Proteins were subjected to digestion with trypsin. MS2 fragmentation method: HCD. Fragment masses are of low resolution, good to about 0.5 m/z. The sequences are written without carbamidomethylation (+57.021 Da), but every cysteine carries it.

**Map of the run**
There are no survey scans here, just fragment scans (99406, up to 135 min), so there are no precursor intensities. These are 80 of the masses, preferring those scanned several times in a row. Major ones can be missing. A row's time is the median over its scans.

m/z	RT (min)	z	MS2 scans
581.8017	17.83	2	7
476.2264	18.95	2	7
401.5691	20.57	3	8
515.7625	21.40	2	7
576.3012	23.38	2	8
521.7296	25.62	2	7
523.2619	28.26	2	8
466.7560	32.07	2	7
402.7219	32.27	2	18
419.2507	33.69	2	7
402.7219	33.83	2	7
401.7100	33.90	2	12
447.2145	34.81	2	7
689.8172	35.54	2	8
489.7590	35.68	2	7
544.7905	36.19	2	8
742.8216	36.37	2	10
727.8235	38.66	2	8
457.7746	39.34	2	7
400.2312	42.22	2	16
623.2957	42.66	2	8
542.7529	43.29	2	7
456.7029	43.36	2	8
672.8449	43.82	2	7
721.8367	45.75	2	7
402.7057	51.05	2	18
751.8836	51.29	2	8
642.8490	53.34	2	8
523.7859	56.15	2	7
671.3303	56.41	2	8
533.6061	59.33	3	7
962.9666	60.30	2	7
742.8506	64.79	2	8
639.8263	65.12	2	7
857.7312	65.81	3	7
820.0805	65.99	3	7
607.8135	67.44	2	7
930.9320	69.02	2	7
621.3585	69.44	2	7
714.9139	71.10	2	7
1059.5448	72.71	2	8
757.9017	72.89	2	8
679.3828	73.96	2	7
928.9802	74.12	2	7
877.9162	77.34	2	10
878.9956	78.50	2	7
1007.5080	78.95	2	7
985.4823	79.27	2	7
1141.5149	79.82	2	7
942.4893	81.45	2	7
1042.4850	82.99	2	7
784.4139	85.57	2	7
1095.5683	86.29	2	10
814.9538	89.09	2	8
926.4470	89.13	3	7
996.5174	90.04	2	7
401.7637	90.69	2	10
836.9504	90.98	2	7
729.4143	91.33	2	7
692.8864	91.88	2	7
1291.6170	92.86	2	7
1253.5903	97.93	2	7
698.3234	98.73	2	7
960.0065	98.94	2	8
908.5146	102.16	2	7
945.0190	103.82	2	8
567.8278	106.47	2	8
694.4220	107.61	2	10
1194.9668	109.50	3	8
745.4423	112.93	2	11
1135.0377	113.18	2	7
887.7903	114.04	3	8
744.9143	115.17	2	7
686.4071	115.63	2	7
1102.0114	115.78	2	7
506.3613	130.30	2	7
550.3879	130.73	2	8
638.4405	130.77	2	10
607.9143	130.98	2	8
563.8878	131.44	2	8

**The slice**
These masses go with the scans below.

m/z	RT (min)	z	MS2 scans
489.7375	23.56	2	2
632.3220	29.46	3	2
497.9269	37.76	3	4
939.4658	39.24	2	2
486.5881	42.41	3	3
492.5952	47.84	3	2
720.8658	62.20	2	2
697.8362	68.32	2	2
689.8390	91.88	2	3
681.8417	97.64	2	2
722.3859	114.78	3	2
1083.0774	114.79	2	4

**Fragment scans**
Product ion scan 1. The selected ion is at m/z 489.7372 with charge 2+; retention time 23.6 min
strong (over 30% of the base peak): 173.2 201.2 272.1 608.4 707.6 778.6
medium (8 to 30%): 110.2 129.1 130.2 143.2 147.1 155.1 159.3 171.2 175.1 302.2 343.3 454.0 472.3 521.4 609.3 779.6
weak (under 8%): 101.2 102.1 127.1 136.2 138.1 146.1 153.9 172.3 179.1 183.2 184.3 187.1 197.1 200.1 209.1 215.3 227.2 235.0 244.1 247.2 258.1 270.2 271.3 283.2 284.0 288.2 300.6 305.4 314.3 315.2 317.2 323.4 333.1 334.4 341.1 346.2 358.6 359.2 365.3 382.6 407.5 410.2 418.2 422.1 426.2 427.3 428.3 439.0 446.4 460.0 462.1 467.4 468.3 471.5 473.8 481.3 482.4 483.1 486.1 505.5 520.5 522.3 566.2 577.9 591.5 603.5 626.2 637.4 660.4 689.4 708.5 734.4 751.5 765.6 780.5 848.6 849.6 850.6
Candidate: AEAVSGMSAR
ID confidence: 99%
Alternatives: -
Peaks accounted for: {"a2": 173.2, "y1": 175.1, "b2-H2O": 183.2, "b2": 201.2, "a3": 244.1, "b3": 272.1, "a4": 343.3, "y5": 521.4, "y5 isotope": 522.3, "y6": 608.4, "y6 isotope": 609.3, "y7-H2O": 689.4, "y7": 707.6, "y7 isotope": 708.5, "y8": 778.6, "y8 isotope": 779.6}

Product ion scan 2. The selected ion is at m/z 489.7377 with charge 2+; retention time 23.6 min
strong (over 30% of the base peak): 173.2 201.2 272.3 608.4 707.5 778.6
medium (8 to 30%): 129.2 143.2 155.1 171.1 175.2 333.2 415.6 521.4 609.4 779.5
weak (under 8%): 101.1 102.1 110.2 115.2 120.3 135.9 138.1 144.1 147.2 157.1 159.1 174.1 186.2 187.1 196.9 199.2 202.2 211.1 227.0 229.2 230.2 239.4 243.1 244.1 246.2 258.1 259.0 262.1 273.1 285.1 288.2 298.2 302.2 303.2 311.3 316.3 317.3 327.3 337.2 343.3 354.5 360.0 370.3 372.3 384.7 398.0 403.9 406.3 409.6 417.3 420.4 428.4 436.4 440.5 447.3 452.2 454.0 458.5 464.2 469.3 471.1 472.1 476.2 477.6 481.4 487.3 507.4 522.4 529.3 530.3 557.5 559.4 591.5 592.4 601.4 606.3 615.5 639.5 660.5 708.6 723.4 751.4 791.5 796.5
The same precursor as scan 1 and at about the same time. Recurring here: that scan's b2, b3, y1, y5, y6, y7 and y8.
Candidate: AEAVSGMSAR
ID confidence: 99%
Alternatives: -
Peaks accounted for: {"a2": 173.2, "y1": 175.2, "b2": 201.2, "y2-NH3": 229.2, "y2": 246.2, "b3": 272.3, "y3-NH3": 316.3, "y3": 333.2, "a4": 343.3, "y4": 464.2, "y5": 521.4, "y5 isotope": 522.4, "y6": 608.4, "y6 isotope": 609.4, "y7": 707.5, "y7 isotope": 708.6, "y8": 778.6, "y8 isotope": 779.5}

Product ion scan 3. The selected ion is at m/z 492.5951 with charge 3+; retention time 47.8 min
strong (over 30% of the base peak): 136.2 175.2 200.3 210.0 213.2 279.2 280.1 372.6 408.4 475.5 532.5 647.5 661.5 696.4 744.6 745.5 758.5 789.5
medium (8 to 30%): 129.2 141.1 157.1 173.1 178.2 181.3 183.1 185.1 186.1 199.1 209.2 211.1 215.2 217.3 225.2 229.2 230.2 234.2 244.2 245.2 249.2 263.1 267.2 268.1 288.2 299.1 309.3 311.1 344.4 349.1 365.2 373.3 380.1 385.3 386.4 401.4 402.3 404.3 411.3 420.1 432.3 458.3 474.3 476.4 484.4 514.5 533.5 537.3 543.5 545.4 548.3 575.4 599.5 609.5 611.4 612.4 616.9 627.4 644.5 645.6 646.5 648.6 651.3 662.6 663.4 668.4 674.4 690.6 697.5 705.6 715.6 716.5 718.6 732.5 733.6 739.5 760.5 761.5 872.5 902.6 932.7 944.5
Candidate: KLM(ox)SQGAPDMIIR
ID confidence: 99%
Alternatives: -
Peaks accounted for: {"y1": 175.2, "y2": 288.2, "y3": 401.4, "y7++": 408.4, "y4-H2O": 514.5, "y4": 532.5, "y4 isotope": 533.5, "y5": 647.5, "y5 isotope": 648.6, "b6": 661.5, "b6 isotope": 662.6, "y12++": 674.4, "b7": 732.5, "y6": 744.6, "y6 isotope": 745.5, "y8": 872.5, "b9": 944.5}

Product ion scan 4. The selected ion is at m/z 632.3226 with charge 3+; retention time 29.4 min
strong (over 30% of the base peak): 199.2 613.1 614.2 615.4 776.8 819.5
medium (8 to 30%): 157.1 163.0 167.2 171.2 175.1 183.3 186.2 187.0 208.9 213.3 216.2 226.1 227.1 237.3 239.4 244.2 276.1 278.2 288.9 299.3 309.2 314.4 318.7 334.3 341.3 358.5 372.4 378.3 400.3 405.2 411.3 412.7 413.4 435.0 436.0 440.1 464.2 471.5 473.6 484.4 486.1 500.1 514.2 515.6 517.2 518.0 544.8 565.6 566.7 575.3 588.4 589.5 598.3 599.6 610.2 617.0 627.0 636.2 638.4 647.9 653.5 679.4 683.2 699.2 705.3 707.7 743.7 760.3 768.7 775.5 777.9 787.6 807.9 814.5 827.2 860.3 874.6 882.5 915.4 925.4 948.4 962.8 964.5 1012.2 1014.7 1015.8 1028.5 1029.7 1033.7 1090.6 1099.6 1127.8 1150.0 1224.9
Candidate: QGASPETPPSEAGTNPVKK
ID confidence: 85%
Alternatives: -
Peaks accounted for: {"b2": 186.2, "y4": 471.5, "y12++": 613.1, "y15++": 776.8, "y8": 814.5, "y16++": 819.5}

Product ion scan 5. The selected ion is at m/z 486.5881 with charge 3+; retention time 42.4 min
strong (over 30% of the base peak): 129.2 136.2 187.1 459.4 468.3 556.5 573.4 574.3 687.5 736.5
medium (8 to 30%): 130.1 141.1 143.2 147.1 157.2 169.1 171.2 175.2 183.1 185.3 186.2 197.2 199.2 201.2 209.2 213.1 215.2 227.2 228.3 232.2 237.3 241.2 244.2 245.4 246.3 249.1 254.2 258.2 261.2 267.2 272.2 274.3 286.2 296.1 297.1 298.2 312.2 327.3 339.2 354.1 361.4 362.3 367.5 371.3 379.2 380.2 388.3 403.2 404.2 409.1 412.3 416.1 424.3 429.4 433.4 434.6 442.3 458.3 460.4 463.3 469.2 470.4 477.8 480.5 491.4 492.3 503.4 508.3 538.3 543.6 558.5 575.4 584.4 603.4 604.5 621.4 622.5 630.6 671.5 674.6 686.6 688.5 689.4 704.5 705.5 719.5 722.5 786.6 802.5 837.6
Candidate: QLHELTYNANVR
ID confidence: 99%
Alternatives: -
Peaks accounted for: {"imm Y": 136.2, "y1-H2O": 157.2, "y1": 175.2, "y2": 274.3, "b3": 379.2, "y3": 388.3, "y4": 459.4, "y4 isotope": 460.4, "b4-NH3 or b8-H2O++": 491.4, "b4": 508.3, "y5": 573.4, "y5 isotope": 574.3, "b5-H2O": 603.4, "b5": 621.4, "b6": 722.5, "y6": 736.5}

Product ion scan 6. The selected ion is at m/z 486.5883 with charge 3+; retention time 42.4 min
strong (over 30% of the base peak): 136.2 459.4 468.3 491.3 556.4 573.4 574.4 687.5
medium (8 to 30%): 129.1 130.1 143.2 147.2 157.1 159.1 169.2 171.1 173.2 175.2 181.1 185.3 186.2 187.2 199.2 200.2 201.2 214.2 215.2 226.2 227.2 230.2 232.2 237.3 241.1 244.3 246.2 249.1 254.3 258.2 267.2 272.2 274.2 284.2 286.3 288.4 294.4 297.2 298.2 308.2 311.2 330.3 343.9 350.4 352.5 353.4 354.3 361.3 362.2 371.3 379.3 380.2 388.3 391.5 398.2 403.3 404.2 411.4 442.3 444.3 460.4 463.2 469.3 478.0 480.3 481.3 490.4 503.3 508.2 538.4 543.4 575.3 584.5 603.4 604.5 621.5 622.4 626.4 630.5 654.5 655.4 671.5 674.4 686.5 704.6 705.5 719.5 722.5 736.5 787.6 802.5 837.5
Same precursor as scan 5 and at about the same time. Shared peaks include scan 5's b5, b6, y1, y2, y3, y4, y5 and y6.
Candidate: QLHELTYNANVR
ID confidence: 99%
Alternatives: -
Peaks accounted for: {"imm Y": 136.2, "y1": 175.2, "a2": 214.2, "y2": 274.2, "b3-H2O": 361.3, "b3": 379.3, "y3": 388.3, "y4": 459.4, "y4 isotope": 460.4, "b4-H2O": 490.4, "b4-NH3 or b8-H2O++": 491.3, "y5-NH3": 556.4, "y5": 573.4, "y5 isotope": 574.4, "b5-H2O": 603.4, "b5-NH3": 604.5, "b5": 621.5, "b6": 722.5, "y6": 736.5, "y7": 837.5}

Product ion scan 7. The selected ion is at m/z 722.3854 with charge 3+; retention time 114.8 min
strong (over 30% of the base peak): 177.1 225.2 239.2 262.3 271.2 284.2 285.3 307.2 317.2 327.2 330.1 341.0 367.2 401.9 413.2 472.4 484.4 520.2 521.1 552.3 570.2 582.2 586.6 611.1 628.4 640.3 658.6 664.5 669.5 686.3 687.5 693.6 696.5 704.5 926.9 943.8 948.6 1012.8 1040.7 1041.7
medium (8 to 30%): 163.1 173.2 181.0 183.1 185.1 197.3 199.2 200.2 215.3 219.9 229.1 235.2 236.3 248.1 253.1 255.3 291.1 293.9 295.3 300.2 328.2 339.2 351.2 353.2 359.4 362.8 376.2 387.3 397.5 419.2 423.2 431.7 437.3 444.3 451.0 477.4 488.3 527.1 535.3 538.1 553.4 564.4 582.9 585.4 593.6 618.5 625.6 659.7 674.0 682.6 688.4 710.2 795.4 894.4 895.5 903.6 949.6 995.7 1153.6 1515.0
Candidate: GAAQANAELGELPADVADLIVK
ID confidence: 90%
Alternatives: -
Peaks accounted for: {"y6++": 330.1, "y3": 359.4, "y4": 472.4, "y10++": 521.1, "y6": 658.6, "y6 isotope": 659.7, "y9": 943.8, "b11": 1012.8, "y10": 1040.7, "y10 isotope": 1041.7}

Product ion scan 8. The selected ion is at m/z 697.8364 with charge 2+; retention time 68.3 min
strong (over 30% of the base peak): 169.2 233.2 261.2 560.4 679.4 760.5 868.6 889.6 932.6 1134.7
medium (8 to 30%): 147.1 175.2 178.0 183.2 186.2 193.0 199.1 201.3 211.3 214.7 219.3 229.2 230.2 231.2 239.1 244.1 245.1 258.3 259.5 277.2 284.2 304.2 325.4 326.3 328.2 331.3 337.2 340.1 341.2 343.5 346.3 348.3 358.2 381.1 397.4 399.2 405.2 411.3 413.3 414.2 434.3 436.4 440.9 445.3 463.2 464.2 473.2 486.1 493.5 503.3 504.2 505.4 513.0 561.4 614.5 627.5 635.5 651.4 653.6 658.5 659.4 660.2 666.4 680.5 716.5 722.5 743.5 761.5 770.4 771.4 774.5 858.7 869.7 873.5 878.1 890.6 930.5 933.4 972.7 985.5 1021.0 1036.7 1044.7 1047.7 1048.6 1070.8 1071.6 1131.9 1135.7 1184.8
Candidate: M(ox)LSDPIADM(ox)LTR
ID confidence: 99%
Alternatives: -
Peaks accounted for: {"y1": 175.2, "a2": 233.2, "y2-H2O": 258.3, "b2": 261.2, "b3": 348.3, "b4-H2O": 445.3, "b4": 463.2, "b5": 560.4, "b5 isotope": 561.4, "y5": 651.4, "y6": 722.5, "y8": 932.6, "y8 isotope": 933.4, "y9": 1047.7, "y9 isotope": 1048.6, "y10": 1134.7, "y10 isotope": 1135.7}

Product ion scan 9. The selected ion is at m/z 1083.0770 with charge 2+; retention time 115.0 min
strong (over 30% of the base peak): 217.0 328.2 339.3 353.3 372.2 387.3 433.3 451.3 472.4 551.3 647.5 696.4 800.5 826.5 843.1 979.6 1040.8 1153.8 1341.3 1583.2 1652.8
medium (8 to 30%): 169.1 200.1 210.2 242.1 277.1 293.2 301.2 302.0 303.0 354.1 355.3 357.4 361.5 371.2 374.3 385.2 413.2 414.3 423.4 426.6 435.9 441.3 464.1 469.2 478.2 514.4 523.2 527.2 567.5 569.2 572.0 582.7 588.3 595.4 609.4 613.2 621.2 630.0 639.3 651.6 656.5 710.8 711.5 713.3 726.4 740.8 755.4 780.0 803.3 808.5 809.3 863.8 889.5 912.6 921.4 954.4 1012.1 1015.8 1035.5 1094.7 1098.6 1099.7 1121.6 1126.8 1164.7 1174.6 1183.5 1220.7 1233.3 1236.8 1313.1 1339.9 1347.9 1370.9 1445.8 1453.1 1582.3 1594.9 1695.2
Candidate: GAAQANAELGELPADVADLIVK
ID confidence: 90%
Alternatives: -
Peaks accounted for: {"b3": 200.1, "b4": 328.2, "a5": 371.2, "y4": 472.4, "b8-NH3": 696.4, "b8": 713.3, "b9-H2O": 808.5, "b9": 826.5, "y10": 1040.8, "y11": 1153.8, "y13": 1339.9, "y16": 1652.8}

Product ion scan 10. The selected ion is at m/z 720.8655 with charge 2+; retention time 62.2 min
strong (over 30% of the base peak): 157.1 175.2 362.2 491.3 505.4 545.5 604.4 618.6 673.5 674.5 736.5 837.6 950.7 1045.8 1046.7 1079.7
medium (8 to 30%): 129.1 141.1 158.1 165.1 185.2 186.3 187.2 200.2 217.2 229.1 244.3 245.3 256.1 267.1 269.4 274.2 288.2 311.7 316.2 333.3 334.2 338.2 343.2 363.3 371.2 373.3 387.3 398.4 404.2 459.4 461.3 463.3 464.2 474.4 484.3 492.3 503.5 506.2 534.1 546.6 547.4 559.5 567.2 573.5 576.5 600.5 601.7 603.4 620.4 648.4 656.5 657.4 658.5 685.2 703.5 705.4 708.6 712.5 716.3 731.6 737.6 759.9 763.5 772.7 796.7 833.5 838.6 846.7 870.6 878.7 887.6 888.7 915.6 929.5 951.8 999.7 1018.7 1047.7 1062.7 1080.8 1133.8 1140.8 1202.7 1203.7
Relative to scan 5, the neutral mass is about 17.03 Da lighter. Shared peaks include that scan's y1, y2, y4, y5 and y6. Shifted by that mass: scan 5's b3 to 362.2, b4 to 491.3, b5 to 604.4, b6 to 705.4.
Candidate: (pyro)-QLHELTYNANVR
ID confidence: 99%
Alternatives: -
Peaks accounted for: {"y1-H2O": 157.1, "y1": 175.2, "y2": 274.2, "b3": 362.2, "b3 isotope": 363.3, "y4": 459.4, "a4": 463.3, "b4": 491.3, "b4 isotope": 492.3, "y5": 573.5, "b5": 604.4, "b6": 705.4, "y6": 736.5, "y6 isotope": 737.6, "y7": 837.6, "y7 isotope": 838.6, "y8": 950.7, "y8 isotope": 951.8, "y9": 1079.7, "y9 isotope": 1080.8}

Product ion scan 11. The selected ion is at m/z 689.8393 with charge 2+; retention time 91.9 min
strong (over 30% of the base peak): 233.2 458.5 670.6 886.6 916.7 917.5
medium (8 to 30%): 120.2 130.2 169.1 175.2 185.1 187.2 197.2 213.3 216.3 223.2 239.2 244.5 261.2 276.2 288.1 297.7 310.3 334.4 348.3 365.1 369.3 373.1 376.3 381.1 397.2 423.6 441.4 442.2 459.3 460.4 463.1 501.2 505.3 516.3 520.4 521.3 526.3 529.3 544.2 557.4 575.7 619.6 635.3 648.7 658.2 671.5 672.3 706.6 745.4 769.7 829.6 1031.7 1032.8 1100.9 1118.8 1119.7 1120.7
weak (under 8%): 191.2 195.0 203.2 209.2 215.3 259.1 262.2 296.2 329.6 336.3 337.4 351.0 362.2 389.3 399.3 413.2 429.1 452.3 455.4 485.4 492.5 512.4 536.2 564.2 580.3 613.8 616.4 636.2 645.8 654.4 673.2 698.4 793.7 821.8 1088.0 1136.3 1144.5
Relative to scan 8, this peptide measures about 15.99 Da lighter. Shared peaks include that scan's b2, b3 and y1. Shifted by that mass: that scan's y5 to 635.3, y6 to 706.6, y8 to 916.7, y9 to 1031.7, y10 to 1118.8.
Candidate: M(ox)LSDPIADMLTR
ID confidence: 99%
Alternatives: -
Peaks accounted for: {"a1": 120.2, "y1": 175.2, "a2": 233.2, "b2": 261.2, "y2": 276.2, "b3": 348.3, "y3": 389.3, "y4": 520.4, "y5": 635.3, "y6": 706.6, "y8": 916.7, "y8 isotope": 917.5, "y9": 1031.7, "y9 isotope": 1032.8, "y10": 1118.8, "y10 isotope": 1119.7}

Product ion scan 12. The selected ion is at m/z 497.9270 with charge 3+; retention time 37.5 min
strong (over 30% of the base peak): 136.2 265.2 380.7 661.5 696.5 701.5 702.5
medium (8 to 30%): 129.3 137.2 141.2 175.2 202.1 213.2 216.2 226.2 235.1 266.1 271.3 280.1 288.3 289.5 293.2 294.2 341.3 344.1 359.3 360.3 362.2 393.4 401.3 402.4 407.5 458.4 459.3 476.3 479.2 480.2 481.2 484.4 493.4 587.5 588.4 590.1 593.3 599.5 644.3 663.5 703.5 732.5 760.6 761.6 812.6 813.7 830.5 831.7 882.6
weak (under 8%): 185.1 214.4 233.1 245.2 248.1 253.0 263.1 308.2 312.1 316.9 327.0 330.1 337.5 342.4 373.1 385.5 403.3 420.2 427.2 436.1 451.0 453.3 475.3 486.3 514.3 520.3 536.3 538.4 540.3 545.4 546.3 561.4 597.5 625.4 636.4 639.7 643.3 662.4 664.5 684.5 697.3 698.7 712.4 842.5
Against scan 3, the neutral mass is about 16.00 Da heavier. The peaks in common include scan 3's b6, b7, y1, y2 and y3. Shifted by that mass: scan 3's y5 to 663.5, y6 to 760.6.
Candidate: KLM(ox)SQGAPDM(ox)IIR
ID confidence: 98%
Alternatives: -
Peaks accounted for: {"y1": 175.2, "y2-NH3": 271.3, "y2": 288.3, "y6++": 380.7, "y3": 401.3, "b4-H2O": 458.4, "b4-H2O isotope": 459.3, "b4": 476.3, "b5-NH3": 587.5, "b6": 661.5, "b6 isotope": 662.4, "y5": 663.5, "y5 isotope": 664.5, "b7": 732.5, "y6": 760.6, "y6 isotope": 761.6}

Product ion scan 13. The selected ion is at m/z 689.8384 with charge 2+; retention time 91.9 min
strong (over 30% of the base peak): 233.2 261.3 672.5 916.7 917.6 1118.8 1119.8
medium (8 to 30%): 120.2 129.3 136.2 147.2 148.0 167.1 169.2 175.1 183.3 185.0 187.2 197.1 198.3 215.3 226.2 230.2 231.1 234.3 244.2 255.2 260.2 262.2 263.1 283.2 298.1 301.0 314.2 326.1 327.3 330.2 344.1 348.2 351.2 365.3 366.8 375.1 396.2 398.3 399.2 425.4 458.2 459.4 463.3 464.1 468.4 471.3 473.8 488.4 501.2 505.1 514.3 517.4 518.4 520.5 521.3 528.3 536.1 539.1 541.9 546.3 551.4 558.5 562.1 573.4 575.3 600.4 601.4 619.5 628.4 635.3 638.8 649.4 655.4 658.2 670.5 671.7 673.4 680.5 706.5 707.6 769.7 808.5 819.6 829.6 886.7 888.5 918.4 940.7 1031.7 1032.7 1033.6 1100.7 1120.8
Same precursor as scan 11 and at about the same time. Recurring here: that scan's b2, y4, y6, y8, y9 and y10.
Candidate: M(ox)LSDPIADMLTR
ID confidence: 99%
Alternatives: -
Peaks accounted for: {"a1": 120.2, "a2": 233.2, "b2": 261.3, "b4": 463.3, "y4": 520.5, "y6": 706.5, "y6 isotope": 707.6, "y7": 819.6, "y8": 916.7, "y8 isotope": 917.6, "y9": 1031.7, "y10-H2O": 1100.7, "y10": 1118.8, "y10 isotope": 1119.8}

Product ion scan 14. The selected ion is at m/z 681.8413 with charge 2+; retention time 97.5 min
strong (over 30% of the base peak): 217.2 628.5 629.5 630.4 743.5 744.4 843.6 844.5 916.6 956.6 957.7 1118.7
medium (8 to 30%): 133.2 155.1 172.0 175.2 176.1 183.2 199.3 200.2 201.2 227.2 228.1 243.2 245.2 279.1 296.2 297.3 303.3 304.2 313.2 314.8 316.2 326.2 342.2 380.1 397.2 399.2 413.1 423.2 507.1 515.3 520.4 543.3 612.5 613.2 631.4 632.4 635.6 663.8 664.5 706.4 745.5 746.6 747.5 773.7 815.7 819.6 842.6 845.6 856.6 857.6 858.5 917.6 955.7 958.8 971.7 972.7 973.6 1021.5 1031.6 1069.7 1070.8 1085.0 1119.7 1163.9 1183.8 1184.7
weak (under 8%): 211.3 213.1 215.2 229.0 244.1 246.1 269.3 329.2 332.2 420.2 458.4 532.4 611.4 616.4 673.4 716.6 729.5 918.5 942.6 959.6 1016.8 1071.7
Relative to scan 13, the neutral mass is about 15.99 Da lighter. Shared peaks include scan 13's y4, y6, y7, y8, y9 and y10. Shifted by that mass: scan 13's b2 to 245.2.
Candidate: MLSDPIADMLTR
ID confidence: 99%
Alternatives: -
Peaks accounted for: {"y1": 175.2, "a2": 217.2, "b2-H2O": 227.2, "b2": 245.2, "a3": 304.2, "b3": 332.2, "y4": 520.4, "y11++": 616.4, "y6": 706.4, "y7": 819.6, "b8": 843.6, "y8": 916.6, "y8 isotope": 917.6, "b9-H2O": 956.6, "y9": 1031.6, "b10-H2O": 1069.7, "y10": 1118.7, "y10 isotope": 1119.7}

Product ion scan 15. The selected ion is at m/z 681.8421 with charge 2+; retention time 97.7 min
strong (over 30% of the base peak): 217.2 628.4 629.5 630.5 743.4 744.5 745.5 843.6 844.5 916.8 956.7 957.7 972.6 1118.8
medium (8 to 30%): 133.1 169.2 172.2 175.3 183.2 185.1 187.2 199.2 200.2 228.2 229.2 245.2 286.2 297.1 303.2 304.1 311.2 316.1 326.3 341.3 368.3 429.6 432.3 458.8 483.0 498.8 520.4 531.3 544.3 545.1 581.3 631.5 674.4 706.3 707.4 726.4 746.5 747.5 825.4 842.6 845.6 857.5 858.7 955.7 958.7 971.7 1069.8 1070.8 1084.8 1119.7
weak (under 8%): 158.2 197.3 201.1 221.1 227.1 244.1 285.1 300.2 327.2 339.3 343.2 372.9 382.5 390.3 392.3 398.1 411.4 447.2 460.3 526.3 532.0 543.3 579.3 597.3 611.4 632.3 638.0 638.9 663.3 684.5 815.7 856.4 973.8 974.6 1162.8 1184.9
The same precursor as scan 14 and at about the same time. Recurring here: that scan's b2, b8, y1, y4, y6, y8 and y10.
Candidate: MLSDPIADMLTR
ID confidence: 95%
Alternatives: -
Peaks accounted for: {"y1-NH3": 158.2, "y1": 175.3, "a2": 217.2, "b2-H2O": 227.1, "b2": 245.2, "a3": 304.1, "b4": 447.2, "y4": 520.4, "b5-H2O": 526.3, "b5": 544.3, "y6": 706.3, "b8-H2O": 825.4, "b8": 843.6, "b8 isotope": 844.5, "y8": 916.8, "b9": 974.6, "b10-H2O": 1069.8, "y10": 1118.8, "y10 isotope": 1119.7}

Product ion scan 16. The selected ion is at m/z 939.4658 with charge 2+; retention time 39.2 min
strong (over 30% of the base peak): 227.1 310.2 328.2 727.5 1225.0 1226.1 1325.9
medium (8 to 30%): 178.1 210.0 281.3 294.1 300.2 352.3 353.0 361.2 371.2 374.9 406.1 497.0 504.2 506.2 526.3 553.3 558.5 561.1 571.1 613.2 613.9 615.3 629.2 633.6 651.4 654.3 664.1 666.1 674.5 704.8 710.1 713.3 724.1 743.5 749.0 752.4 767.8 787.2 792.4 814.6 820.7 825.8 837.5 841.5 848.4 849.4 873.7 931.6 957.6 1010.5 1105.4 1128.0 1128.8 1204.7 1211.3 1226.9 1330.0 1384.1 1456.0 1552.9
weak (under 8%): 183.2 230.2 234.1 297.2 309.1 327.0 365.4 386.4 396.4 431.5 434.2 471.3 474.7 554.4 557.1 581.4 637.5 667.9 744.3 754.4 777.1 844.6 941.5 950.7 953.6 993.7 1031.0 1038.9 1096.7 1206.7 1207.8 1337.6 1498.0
Relative to scan 4, this peptide measures about 17.03 Da lighter. Shared peaks include that scan's y4, y8 and y12++.
Candidate: (pyro)-QGASPETPPSEAGTNPVKK
ID confidence: 99%
Alternatives: -
Peaks accounted for: {"b4-H2O": 309.1, "b4-NH3": 310.2, "a5": 396.4, "y4": 471.3, "b6": 553.3, "b6 isotope": 554.4, "y12++": 613.2, "b7-NH3": 637.5, "b7": 654.3, "y7": 743.5, "y8": 814.6, "b9": 848.4, "y11": 1128.0, "y11 isotope": 1128.8, "y12-H2O": 1206.7, "y12-NH3": 1207.8, "y12": 1225.0, "y12 isotope": 1226.1, "y13": 1325.9}

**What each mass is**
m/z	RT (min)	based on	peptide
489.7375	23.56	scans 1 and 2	AEAVSGMSAR
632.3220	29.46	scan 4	QGASPETPPSEAGTNPVKK
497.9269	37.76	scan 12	KLM(ox)SQGAPDM(ox)IIR
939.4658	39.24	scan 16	(pyro)-QGASPETPPSEAGTNPVKK
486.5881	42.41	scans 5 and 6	QLHELTYNANVR
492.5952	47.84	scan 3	KLM(ox)SQGAPDMIIR
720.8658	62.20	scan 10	(pyro)-QLHELTYNANVR
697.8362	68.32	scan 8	M(ox)LSDPIADM(ox)LTR
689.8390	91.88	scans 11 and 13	M(ox)LSDPIADMLTR
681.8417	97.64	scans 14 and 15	MLSDPIADMLTR
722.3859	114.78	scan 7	GAAQANAELGELPADVADLIVK
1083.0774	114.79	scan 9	GAAQANAELGELPADVADLIVK